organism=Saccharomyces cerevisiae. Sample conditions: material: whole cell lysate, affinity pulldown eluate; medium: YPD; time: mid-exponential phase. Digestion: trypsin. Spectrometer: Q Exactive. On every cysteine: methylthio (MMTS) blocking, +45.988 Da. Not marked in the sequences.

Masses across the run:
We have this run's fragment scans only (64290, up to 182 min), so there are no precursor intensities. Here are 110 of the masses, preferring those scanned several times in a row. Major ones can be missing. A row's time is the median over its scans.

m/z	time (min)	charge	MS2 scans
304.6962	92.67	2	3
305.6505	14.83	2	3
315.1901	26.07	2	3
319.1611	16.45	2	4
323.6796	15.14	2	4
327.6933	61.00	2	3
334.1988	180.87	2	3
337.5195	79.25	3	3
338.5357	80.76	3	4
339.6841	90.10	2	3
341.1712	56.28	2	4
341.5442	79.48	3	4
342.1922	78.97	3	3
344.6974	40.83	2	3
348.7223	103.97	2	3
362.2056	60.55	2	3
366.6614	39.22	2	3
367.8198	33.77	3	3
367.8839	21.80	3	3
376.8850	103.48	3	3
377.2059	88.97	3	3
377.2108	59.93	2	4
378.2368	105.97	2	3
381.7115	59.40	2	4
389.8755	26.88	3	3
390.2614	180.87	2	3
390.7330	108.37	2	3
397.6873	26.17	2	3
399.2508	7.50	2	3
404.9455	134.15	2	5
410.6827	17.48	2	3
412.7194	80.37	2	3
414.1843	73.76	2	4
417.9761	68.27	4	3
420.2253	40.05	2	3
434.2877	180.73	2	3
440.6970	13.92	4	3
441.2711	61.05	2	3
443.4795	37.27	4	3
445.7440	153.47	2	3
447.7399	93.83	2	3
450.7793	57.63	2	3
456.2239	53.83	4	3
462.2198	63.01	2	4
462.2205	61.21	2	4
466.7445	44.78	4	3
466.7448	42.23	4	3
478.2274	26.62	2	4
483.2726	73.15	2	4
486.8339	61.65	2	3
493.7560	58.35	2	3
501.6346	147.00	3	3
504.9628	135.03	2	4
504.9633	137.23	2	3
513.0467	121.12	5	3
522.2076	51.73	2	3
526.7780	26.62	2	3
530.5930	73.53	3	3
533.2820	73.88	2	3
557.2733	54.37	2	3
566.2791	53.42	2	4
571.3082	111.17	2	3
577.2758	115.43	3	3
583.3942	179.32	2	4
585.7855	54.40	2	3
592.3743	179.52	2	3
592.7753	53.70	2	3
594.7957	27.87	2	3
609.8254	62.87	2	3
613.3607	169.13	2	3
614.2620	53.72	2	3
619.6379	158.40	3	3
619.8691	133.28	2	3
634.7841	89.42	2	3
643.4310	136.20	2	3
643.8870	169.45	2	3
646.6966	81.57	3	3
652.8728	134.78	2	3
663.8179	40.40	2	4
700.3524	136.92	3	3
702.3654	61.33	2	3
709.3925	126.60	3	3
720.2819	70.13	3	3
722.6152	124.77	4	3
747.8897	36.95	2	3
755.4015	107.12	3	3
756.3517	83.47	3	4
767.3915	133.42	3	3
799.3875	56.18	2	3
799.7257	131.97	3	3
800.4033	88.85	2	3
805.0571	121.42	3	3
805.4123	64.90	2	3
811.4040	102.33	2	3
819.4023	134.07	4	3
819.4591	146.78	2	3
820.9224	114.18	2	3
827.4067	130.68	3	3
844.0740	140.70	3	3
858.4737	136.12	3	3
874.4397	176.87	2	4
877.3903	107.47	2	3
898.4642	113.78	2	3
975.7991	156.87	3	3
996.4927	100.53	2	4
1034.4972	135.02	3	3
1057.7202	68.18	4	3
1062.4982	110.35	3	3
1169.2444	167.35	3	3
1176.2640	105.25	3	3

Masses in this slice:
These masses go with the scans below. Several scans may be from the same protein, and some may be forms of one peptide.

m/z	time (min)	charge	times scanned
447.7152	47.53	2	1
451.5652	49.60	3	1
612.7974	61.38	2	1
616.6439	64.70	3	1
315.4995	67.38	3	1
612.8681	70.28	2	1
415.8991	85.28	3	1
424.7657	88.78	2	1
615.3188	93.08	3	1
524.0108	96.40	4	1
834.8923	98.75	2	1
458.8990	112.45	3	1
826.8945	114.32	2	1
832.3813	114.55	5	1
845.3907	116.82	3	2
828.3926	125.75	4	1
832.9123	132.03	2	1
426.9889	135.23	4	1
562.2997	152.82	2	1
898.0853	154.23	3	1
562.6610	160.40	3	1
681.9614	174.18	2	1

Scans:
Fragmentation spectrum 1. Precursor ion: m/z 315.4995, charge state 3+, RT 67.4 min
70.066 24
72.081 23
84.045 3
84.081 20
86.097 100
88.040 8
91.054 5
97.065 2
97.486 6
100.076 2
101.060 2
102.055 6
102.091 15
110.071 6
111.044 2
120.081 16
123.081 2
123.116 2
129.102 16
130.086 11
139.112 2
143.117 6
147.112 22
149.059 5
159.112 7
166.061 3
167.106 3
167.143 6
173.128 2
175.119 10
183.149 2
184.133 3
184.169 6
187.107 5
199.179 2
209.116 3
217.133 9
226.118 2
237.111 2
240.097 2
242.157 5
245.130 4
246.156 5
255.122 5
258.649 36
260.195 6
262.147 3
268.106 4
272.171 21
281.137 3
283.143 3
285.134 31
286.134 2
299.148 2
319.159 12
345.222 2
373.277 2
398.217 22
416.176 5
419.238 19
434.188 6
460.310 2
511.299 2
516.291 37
Peptide matches:
  FHLLDGDK (firm, 98%)
Annotated peaks: imm L/I at 86.097, b2 at 285.134, y1 at 147.112, b3 at 398.217, imm K-NH3 at 84.081, y1-H2O at 129.102, imm F at 120.081, y3 at 319.159, y1-NH3 at 130.086, imm D at 88.040, y4 at 434.188, imm H at 110.071, y4-H2O at 416.176, b4 at 511.299

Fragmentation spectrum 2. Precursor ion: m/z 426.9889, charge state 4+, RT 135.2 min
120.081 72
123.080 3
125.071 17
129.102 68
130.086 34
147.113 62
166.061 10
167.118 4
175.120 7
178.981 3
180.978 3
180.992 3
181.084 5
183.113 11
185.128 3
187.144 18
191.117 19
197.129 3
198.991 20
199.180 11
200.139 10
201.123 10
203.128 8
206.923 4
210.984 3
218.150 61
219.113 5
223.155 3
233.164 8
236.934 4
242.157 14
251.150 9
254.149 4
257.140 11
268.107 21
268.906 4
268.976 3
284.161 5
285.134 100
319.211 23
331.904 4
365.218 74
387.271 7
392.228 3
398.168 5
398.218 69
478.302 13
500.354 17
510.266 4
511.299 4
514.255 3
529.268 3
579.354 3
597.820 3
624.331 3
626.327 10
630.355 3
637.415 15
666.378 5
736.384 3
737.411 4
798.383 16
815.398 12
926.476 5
Compared with scan 1, the neutral mass is about 760.45 Da heavier. The peaks in common include scan 1's b2, b3, b4 and y1.
Peptide matches:
  FHLLDGDKISTLFAK (firm, 99%)
Annotated peaks: b2 at 285.134, y3 at 365.218, imm F at 120.081, b3 at 398.218, y1-H2O at 129.102, y1 at 147.113, y2 at 218.150, y1-NH3 at 130.086, int. FA-CO at 191.117, b7 at 798.383, y4 at 478.302, y3++ at 183.113, a2 at 257.140, b5 at 626.327, y2-NH3 at 201.123, y2-H2O at 200.139, int. HL at 251.150, y6 at 666.378, int. FA at 219.113, b8 at 926.476, b4 at 511.299, y5 at 579.354, int. HL-CO at 223.155, y11++ at 597.820

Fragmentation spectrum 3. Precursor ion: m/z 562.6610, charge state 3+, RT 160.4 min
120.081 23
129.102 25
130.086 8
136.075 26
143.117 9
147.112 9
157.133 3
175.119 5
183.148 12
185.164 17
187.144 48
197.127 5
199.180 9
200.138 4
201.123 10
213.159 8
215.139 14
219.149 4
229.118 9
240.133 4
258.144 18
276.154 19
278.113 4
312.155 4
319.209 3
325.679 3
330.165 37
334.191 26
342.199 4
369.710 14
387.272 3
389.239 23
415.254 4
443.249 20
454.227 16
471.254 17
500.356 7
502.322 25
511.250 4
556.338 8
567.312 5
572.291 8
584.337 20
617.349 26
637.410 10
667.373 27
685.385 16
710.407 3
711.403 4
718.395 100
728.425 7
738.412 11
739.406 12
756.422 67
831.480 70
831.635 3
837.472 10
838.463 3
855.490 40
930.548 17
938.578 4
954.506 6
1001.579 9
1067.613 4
Peptide matches:
  KVENLTAVITDLLEK (firm, 99%)
Annotated peaks: y6 at 718.395, y7 at 831.480, b7 at 756.422, int. LT-CO at 187.144, b8 at 855.490, int. ITD at 330.165, b6-H2O at 667.373, y5 at 617.349, b6-H2O++ at 334.191, y4 at 502.322, y1-H2O at 129.102, y3 at 389.239, int. ITDL at 443.249, b5 at 584.337, y2 at 276.154, y2-H2O at 258.144, b4 at 471.254, int. VI-CO at 185.164, y8 at 930.548, b6 at 685.385, b4-NH3 at 454.227, int. LT at 215.139, b7-H2O++ at 369.710, b7-H2O at 738.412, b8-H2O at 837.472, int. VE-CO at 201.123, y1 at 147.112, y9 at 1001.579, int. VE at 229.118, y1-NH3 at 130.086, int. VI at 213.159, a7 at 728.425, int. LT-H2O at 197.127, b5-NH3 at 567.312, int. ITD-H2O at 312.155, int. DLL at 342.199, b8-NH3 at 838.463

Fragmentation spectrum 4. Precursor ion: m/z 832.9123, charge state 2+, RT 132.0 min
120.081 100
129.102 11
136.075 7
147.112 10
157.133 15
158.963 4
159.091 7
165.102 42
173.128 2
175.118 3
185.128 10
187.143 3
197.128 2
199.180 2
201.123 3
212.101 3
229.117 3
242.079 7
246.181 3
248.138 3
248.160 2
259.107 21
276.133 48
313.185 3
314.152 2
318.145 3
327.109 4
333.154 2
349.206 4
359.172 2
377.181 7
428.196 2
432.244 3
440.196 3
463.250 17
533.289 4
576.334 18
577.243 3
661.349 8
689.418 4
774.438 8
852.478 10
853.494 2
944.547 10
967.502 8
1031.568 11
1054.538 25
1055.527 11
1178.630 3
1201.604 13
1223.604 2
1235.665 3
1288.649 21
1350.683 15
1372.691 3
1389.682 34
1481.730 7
Peptide matches:
  FQTSFSDYLLNTTK (firm, 99%)
Annotated peaks: imm F at 120.081, b2 at 276.133, y12 at 1389.682, y9 at 1054.538, b2-NH3 at 259.107, y11 at 1288.649, y5 at 576.334, y4 at 463.250, y10 at 1201.604, y1-H2O at 129.102, y7 at 852.478, y1 at 147.112, y8 at 967.502, imm Y at 136.075, b3 at 377.181, y6 at 689.418, y3 at 349.206, a2 at 248.138, y2 at 248.160, b3-H2O at 359.172

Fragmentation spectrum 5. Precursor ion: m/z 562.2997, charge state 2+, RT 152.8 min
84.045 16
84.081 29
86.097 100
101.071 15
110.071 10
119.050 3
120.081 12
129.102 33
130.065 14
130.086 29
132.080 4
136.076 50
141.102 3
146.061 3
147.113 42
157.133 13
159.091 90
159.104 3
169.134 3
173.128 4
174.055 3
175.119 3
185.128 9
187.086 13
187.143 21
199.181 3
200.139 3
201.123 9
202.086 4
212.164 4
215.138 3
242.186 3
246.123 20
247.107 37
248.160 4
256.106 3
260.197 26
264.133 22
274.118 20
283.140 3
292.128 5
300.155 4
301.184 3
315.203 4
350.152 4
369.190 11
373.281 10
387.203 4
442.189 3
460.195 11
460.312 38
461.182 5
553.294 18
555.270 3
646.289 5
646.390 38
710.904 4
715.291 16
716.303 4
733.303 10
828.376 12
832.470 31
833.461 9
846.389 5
Peptide matches:
  QYWWSLLK (firm, 99%)
Annotated peaks: imm L/I at 86.097, imm W at 159.091, imm Y at 136.076, y1 at 147.113, y4 at 460.312, y5 at 646.390, y1-H2O at 129.102, y6 at 832.470, imm K-NH3 at 84.081, y1-NH3 at 130.086, y2 at 260.197, a2 at 264.133, b2-H2O at 274.118, parent-H2O++ at 553.294, imm Q-NH3 at 84.045, a1 at 101.071, b3-H2O at 460.195, int. WSL-H2O at 369.190, b5-H2O at 733.303, y3 at 373.281, int. SL at 201.123, b2 at 292.128, b6-H2O at 846.389, b3-NH3 at 461.182, int. YW at 350.152, int. WSL at 387.203, int. SL-CO at 173.128, y2-H2O at 242.186

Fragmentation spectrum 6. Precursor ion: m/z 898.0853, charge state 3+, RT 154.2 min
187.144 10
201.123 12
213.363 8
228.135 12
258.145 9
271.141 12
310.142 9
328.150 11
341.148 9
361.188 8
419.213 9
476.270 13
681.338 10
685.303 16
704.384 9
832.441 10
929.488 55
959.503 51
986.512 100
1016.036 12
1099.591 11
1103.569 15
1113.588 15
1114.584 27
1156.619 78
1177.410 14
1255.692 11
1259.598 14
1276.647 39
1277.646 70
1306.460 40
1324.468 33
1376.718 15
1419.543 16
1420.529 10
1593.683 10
Peptide matches:
  YHFEDDEDWSIVGLGPQDLSIEK (good, 90%)
Annotated peaks: y9 at 986.512, y11 at 1156.619, y8 at 929.488, b10-H2O at 1306.460, b10 at 1324.468, b11-H2O at 1419.543, y4 at 476.270, int. SI at 201.123, int. GLG at 228.135, y12 at 1255.692, y10 at 1099.591, y7 at 832.441, y6 at 704.384, y2-H2O at 258.145

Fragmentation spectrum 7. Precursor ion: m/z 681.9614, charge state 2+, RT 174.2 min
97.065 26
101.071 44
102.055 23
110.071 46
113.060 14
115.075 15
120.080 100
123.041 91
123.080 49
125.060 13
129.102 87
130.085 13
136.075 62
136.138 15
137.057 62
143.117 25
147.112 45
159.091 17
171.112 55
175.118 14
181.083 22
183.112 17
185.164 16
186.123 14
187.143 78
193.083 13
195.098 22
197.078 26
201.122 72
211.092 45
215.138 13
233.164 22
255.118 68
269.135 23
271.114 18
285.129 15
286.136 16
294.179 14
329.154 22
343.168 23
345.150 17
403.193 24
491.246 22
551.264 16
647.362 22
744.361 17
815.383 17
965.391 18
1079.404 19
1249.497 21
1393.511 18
Peptide matches: unknown

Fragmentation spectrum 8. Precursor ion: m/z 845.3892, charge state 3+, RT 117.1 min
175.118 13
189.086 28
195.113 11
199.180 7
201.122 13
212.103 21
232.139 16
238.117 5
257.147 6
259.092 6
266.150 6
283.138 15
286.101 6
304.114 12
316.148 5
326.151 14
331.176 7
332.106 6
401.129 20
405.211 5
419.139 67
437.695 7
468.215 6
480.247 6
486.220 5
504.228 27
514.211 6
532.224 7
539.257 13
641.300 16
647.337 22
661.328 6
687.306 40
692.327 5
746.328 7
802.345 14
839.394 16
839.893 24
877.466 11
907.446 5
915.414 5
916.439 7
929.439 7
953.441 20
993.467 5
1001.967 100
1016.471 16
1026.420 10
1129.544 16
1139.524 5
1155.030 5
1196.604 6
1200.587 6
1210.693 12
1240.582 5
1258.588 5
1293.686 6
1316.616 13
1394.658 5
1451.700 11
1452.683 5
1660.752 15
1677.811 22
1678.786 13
Peptide matches:
  STDDIPPMPEGHQLTIDYYEGR (firm, 99%)
Annotated peaks: y17++ at 1001.967, b4 at 419.139, y5 at 687.306, b2 at 189.086, a5 at 504.228, y14++ iso1 at 839.893, y16++ at 953.441, b4-H2O at 401.129, y9 at 1129.544, y14++ at 839.394, y2 at 232.139, y8 at 1016.471, y14-NH3 at 1660.752, y6 at 802.345, int. PPM at 326.151, y1 at 175.118, b3 at 304.114, y12 at 1451.700, int. PP at 195.113, b5 at 532.224, int. TDD at 332.106, b5-H2O at 514.211, b3-H2O at 286.101, y11 at 1394.658, y7 at 915.414, y10-NH3 at 1240.582

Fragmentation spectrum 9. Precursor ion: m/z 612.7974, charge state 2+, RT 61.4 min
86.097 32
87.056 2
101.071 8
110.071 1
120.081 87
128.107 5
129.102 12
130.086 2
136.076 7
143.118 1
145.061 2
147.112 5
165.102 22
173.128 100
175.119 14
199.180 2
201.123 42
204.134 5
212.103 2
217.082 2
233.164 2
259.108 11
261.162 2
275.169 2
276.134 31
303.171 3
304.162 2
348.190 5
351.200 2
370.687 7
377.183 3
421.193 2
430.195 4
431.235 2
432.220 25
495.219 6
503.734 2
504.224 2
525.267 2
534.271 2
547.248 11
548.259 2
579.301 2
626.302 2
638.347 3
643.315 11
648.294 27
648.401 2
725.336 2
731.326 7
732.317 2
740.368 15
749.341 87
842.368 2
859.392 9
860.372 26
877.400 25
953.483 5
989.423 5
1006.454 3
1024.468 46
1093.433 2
Peptide matches:
  SIFQTTDQER (firm, 99%)
Annotated peaks: a2 at 173.128, y6 at 749.341, imm F at 120.081, y8 at 1024.468, b2 at 201.123, imm L/I at 86.097, int. FQ at 276.134, y5 at 648.294, y7-NH3 at 860.372, y3 at 432.220, y7 at 877.400, y1 at 175.119, y4 at 547.248, y7-H2O at 859.392, imm Q at 101.071, y6-H2O at 731.326, b3 at 348.190, y7-H2O++ at 430.195, y8-H2O at 1006.454, int. FQT at 377.183, y8-H2O++ at 503.734, y2 at 304.162, int. TD at 217.082, y6-NH3 at 732.317, y8-NH3++ at 504.224

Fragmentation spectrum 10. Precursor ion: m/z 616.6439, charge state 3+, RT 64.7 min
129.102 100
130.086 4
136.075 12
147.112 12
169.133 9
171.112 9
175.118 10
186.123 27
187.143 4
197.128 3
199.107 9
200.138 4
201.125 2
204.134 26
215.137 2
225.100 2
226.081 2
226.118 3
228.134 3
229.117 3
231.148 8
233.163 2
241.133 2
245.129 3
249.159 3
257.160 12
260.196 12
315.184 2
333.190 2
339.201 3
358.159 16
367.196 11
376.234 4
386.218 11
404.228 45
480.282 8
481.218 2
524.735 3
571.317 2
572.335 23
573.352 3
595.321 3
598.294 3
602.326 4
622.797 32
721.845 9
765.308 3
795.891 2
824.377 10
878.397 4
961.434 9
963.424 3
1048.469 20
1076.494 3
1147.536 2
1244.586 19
Peptide matches: unidentified

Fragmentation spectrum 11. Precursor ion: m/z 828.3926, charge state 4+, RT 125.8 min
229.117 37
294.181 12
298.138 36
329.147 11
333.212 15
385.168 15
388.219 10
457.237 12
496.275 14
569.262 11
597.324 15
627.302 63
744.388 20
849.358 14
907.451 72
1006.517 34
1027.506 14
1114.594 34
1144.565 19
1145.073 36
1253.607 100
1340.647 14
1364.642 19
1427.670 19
Peptide matches:
  SSPGACSTTGKPLILDEDKDNEVYFTYSVK (good, 90%)
Annotated peaks: y7 at 907.451, y19++ iso1 at 1145.073, y8 at 1006.517, y6 at 744.388, y11 at 1364.642, y19++ at 1144.565, y3 at 333.212, y5 at 597.324, y4 at 496.275, b4 at 329.147, int. TTGK at 388.219

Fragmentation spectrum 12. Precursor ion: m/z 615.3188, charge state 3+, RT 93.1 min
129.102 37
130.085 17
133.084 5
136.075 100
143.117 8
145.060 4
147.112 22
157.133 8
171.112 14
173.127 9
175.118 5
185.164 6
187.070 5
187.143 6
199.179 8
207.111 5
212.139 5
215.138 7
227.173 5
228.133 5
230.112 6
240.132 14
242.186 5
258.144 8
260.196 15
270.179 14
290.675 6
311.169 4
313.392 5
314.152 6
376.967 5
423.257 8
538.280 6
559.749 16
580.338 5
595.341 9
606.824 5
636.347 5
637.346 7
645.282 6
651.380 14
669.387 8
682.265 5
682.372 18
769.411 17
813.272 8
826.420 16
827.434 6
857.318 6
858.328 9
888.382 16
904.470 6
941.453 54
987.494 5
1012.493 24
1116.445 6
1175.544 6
Peptide matches:
  IGVVQTAYAN(deam)GSSTAYIK (firm, 99%)
Annotated peaks: imm Y at 136.075, y9 at 941.453, y1-H2O at 129.102, y10 at 1012.493, y1 at 147.112, y6 at 682.372, y1-NH3 at 130.085, y7 at 769.411, y8 at 826.420, y2 at 260.196, b7-H2O at 651.380, b3 at 270.179, b2 at 171.112, y5 at 595.341, b7 at 669.387, y3 at 423.257, a2 at 143.117, y11 at 1175.544, int. QT at 230.112, a3 at 242.186, int. AN(deam) at 187.070, int. VQ at 228.133, b6-H2O at 580.338, int. GS at 145.060

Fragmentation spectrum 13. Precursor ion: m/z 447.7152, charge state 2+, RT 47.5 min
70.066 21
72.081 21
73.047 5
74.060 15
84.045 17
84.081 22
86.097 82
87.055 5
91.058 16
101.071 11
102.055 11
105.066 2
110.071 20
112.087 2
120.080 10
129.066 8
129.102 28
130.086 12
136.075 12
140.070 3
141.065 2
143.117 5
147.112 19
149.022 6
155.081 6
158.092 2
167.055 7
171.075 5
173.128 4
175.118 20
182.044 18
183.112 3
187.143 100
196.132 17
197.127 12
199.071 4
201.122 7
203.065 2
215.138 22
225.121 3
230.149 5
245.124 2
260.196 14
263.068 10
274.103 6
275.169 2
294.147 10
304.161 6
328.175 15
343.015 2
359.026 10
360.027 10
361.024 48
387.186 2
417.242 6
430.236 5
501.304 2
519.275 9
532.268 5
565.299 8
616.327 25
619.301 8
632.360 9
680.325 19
Peptide matches:
  DM(ox)LSGDLK (fair, 65%)
Annotated peaks: imm L/I at 86.097, y1-H2O at 129.102, imm K-NH3 at 84.081, y1 at 147.112, y2 at 260.196, y1-NH3 at 130.086, b2 at 263.068, y6 at 632.360, y5 at 519.275, b2-CH4SO at 199.071

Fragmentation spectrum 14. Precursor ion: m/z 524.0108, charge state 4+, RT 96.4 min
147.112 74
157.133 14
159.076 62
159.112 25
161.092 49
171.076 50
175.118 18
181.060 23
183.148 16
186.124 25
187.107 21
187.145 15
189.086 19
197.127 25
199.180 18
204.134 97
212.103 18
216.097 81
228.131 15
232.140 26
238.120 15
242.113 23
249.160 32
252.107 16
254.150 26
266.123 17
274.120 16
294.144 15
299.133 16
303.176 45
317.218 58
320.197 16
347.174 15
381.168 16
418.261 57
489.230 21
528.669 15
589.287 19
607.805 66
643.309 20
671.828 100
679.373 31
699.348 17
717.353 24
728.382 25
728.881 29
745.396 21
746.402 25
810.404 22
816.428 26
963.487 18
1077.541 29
Peptide matches:
  ASTSQYLGAHNFHNFTLGK (firm, 99%)
Annotated peaks: y12++ at 671.828, y2 at 204.134, int. SQ at 216.097, y1 at 147.112, y10++ at 607.805, b2 at 159.076, y3 at 317.218, y4 at 418.261, int. ST-H2O at 171.076, int. ST-CO at 161.092, y6 at 679.373, y13++ iso1 at 728.881, y9 at 1077.541, y7 at 816.428, y13++ at 728.382, y2-H2O at 186.124, y3++ at 159.112, b3-H2O at 242.113, y2-NH3 at 187.107, int. ST at 189.086, y8 at 963.487, int. GAH at 266.123, int. HN at 252.107

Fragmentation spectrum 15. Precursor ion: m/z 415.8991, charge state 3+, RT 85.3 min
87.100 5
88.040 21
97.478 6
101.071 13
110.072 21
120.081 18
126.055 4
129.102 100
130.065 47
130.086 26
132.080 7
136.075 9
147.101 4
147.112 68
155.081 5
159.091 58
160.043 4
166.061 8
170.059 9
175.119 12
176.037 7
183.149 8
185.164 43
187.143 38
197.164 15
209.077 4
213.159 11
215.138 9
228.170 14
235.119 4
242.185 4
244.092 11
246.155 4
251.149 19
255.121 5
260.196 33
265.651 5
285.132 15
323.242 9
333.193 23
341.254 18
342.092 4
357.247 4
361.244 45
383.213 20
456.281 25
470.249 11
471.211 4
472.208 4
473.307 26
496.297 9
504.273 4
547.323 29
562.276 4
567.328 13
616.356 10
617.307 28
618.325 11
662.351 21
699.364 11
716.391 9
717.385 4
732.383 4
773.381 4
Peptide matches:
  KVLDQDWTLK (firm, 99%)
Annotated peaks: y1-H2O at 129.102, y1 at 147.112, imm W at 159.091, y3 at 361.244, y2 at 260.196, y4 at 547.323, y1-NH3 at 130.086, b4 at 456.281, imm D at 88.040, y5 at 662.351, b3 at 341.254, b2 at 228.170, imm Q at 101.071, b6 at 699.364, b3-H2O at 323.242, y4-NH3++ at 265.651, y2-H2O at 242.185, y6-NH3 at 773.381

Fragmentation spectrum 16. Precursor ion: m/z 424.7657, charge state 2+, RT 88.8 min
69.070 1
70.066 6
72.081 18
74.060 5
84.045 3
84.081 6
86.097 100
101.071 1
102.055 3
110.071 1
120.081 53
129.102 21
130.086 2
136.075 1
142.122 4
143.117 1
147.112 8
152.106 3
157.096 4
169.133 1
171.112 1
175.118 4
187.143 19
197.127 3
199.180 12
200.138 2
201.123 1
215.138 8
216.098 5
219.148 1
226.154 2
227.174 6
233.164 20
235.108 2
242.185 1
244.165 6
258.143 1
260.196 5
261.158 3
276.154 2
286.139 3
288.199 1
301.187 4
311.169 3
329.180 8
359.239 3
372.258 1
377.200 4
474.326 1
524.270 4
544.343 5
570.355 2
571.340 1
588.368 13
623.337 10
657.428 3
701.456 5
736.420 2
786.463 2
Peptide matches:
  FINTLIK (good, 90%)
  FLNTIIK (speculative, 5%)
The sequence fits with Ile and with Leu.
Annotated peaks for the leading candidate: imm L/I at 86.097, imm F at 120.081, y1-H2O at 129.102, a2 at 233.164, y5 at 588.368, int. LI-CO at 199.180, y1 at 147.112, int. INT at 329.180, imm K-NH3 at 84.081, int. LI at 227.174, y2 at 260.196, imm T at 74.060, y6 at 701.456, int. NT at 216.098, int. INT-H2O at 311.169, b2 at 261.158, y1-NH3 at 130.086, y5-H2O at 570.355, y2-H2O at 242.185, y4 at 474.326, y5-NH3 at 571.340
Apparently also in the isolation window: LTIGVELTAKPK (3+), giving b2 at 215.138, y2 at 244.165, y3 at 372.258, y5 at 544.343, y6 at 657.428, y7 at 786.463

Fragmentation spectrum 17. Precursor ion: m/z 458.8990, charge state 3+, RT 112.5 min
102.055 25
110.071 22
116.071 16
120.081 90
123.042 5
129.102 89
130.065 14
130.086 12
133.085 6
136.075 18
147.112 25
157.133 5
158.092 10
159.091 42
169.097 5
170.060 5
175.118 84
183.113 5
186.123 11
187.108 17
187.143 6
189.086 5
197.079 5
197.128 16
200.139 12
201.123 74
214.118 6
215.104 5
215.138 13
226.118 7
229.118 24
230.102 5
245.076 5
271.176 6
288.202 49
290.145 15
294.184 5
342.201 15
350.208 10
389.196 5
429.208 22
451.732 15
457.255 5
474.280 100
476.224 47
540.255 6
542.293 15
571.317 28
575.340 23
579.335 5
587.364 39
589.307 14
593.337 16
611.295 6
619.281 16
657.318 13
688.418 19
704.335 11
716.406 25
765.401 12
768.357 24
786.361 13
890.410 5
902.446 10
Peptide matches:
  ELNKWDLWDR (firm, 99%)
Annotated peaks: y1 at 175.118, y3 at 476.224, imm W at 159.091, a1 at 102.055, y2 at 290.145, y4 at 589.307, a2 at 215.138, y5 at 704.335, y1-NH3 at 158.092, y6 at 890.410, y3-NH3++ at 230.102

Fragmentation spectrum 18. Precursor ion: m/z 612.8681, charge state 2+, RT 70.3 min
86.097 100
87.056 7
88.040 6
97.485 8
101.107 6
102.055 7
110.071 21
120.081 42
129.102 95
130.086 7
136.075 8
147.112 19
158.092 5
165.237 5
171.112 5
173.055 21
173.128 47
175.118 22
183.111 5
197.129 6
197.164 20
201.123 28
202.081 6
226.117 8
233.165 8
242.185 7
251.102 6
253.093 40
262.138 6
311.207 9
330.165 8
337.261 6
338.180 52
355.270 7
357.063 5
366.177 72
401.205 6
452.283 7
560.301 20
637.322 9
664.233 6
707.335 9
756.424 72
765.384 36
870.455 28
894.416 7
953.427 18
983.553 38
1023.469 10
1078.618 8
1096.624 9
Peptide matches:
  KLLNPVGLQDK (firm, 99%)
Annotated peaks: imm L/I at 86.097, y1-H2O at 129.102, y7 at 756.424, y9 at 983.553, y8 at 870.455, y5 at 560.301, y1 at 147.112, y10 at 1096.624, b10 at 1078.618, y1-NH3 at 130.086, b2 at 242.185, imm N at 87.056, b3 at 355.270, b4-NH3 at 452.283, y2 at 262.138, imm D at 88.040, a1 at 101.107, b3-H2O at 337.261

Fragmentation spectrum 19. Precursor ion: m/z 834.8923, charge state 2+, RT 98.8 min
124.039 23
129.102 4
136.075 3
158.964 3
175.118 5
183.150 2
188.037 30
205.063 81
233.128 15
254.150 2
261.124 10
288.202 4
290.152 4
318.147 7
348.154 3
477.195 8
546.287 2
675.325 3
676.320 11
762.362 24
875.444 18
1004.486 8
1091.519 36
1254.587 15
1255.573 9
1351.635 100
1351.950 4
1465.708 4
Peptide matches:
  GM(ox)IPYSEISEEEIR (firm, 99%)
Annotated peaks: y11 at 1351.635, b2 at 205.063, y9 at 1091.519, y6 at 762.362, y7 at 875.444, y10 at 1254.587, y11++ at 676.320, int. M(ox)I at 261.124, y8 at 1004.486, int. PYSE at 477.195, b3 at 318.147, y1 at 175.118, y2 at 288.202, a3 at 290.152, imm Y at 136.075, int. PYS at 348.154, y5 at 675.325, y4 at 546.287, b3-CH4SO at 254.150

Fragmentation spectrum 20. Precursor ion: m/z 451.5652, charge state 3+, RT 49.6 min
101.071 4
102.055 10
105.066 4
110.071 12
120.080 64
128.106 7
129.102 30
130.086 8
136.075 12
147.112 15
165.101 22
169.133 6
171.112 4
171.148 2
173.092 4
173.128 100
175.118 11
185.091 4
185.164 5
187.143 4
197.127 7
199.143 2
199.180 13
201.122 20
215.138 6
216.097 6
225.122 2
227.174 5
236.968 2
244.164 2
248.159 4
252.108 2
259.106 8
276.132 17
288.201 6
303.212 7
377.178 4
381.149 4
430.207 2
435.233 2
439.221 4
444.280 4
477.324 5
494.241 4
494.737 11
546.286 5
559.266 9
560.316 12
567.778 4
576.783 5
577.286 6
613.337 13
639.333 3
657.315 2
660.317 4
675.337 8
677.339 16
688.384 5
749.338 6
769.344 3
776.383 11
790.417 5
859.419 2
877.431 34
Against scan 9, the neutral mass is about 128.09 Da heavier. Shared peaks include scan 9's b2. Moved by the same mass: scan 9's y1 to 303.212 (y2 here), y3 to 560.316 (y4 here), y4 to 675.337 (y5 here), y5 to 776.383 (y6 here), y6 to 877.431 (y7 here).
Peptide matches:
  SIFQTTDQERK (firm, 99%)
Annotated peaks: a2 at 173.128, imm F at 120.080, y7 at 877.431, y1-H2O at 129.102, b2 at 201.122, int. FQ at 276.132, y1 at 147.112, y4 at 560.316, y6 at 776.383, y8-NH3++ at 494.737, imm E at 102.055, y1-NH3 at 130.086, y5 at 675.337, y2 at 303.212, y9++ iso1 at 577.286, y9++ at 576.783, y8-H2O++ at 494.241, y7++ at 439.221, y9-H2O++ at 567.778, int. FQT at 377.178, imm Q at 101.071, y7-H2O at 859.419

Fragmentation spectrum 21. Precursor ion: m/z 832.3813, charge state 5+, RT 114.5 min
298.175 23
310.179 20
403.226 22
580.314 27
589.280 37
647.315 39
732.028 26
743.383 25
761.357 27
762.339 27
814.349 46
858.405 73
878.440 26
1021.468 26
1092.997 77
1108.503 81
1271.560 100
Peptide matches:
  LTPSIYFQHQDEEGNDVSGDKEHFLYSYDYYNKR (tentative, 60%)
Annotated peaks: y9 at 1271.560, y8 at 1108.503, y17++ at 1092.997, y6 at 858.405, y4 at 580.314, y7 at 1021.468, y5 at 743.383, int. PSI at 298.175

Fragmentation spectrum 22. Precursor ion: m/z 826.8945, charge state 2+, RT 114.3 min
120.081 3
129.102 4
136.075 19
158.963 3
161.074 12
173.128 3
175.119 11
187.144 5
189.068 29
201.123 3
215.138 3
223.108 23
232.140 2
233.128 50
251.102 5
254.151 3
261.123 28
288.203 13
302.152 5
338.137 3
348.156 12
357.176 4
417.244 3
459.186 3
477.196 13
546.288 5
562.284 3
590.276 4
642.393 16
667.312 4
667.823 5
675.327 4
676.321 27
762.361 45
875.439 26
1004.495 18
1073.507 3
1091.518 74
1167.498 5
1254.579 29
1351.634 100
Compared with scan 19, this peptide measures about 16.00 Da lighter. The peaks in common include scan 19's y5, y6, y7, y8, y9, y10, y11 and y11++. Moved by the same mass: that scan's b2 to 189.068, b3 to 302.152.
Peptide matches:
  GMIPYSEISEEEIR (firm, 99%)
Annotated peaks: y11 at 1351.634, y9 at 1091.518, int. PY-CO at 233.128, y6 at 762.361, b2 at 189.068, y10 at 1254.579, int. PY at 261.123, y11++ at 676.321, y7 at 875.439, int. YS-CO at 223.108, imm Y at 136.075, y8 at 1004.495, int. PYSE at 477.196, y2 at 288.203, a2 at 161.074, int. PYS at 348.156, y1 at 175.119, y4 at 546.288, int. YS at 251.102, b3 at 302.152, int. PYSEI at 590.276, y5 at 675.327, y11-H2O++ at 667.312, y9-H2O at 1073.507, int. IS at 201.123, int. IS-CO at 173.128, y3 at 417.244

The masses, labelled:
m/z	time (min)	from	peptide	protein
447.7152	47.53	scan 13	DM(ox)LSGDLK (uncertain)	PHO89, if the peptide is right
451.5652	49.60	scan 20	SIFQTTDQERK	PCM1
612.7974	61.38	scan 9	SIFQTTDQER	PCM1
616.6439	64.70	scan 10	unlabelled	-
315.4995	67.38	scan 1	FHLLDGDK	PCM1
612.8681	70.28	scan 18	KLLNPVGLQDK	PCM1
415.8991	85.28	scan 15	KVLDQDWTLK	PHO89
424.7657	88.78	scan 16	FINTLIK	TMN2 (or a close relative)
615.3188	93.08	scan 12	IGVVQTAYAN(deam)GSSTAYIK	PCM1
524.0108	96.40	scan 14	ASTSQYLGAHNFHNFTLGK	PUS1
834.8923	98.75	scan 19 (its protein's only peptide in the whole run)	GM(ox)IPYSEISEEEIR	NRT1 (rests on one peptide)
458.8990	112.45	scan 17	ELNKWDLWDR	IOC4
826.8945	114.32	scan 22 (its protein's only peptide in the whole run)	GMIPYSEISEEEIR	NRT1 (rests on one peptide)
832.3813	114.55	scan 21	LTPSIYFQHQDEEGNDVSGDKEHFLYSYDYYNKR (uncertain)	TMN2, if the peptide is right
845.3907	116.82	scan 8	STDDIPPMPEGHQLTIDYYEGR	PHO89
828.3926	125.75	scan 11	SSPGACSTTGKPLILDEDKDNEVYFTYSVK	TMN2
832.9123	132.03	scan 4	FQTSFSDYLLNTTK	SYP1
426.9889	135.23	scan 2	FHLLDGDKISTLFAK	PCM1
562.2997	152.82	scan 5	QYWWSLLK	PHO89
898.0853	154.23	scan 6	YHFEDDEDWSIVGLGPQDLSIEK	IOC4
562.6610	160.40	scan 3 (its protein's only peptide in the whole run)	KVENLTAVITDLLEK	YVC1 (rests on one peptide)
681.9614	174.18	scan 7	unlabelled	-

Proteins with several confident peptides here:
- Scans 1, 2, 9, 12, 18 and 20: 6 peptides of Phosphoacetylglucosamine mutase (PCM1, P38628). These scans cover residues 315-329, 346-363 and 486-506 of its 557 residues.
- Scans 5, 8 and 15: 3 peptides of Phosphate permease PHO89 (PHO89, P38361). These scans cover residues 247-256, 270-291 and 341-348 of its 574 residues. Scan 13 may belong here too.
- Scans 6 and 17: 2 peptides of ISWI one complex protein 4 (IOC4, Q04213). These scans cover residues 295-317 and 415-424 of its 475 residues.
- Scans 11 and 16: 2 peptides of Transmembrane 9 superfamily member 2 (TMN2, Q04562). These scans cover residues 130-136 and 256-285 of its 672 residues. 1 of the peptides could also come from a close relative. Scan 21 may belong here too.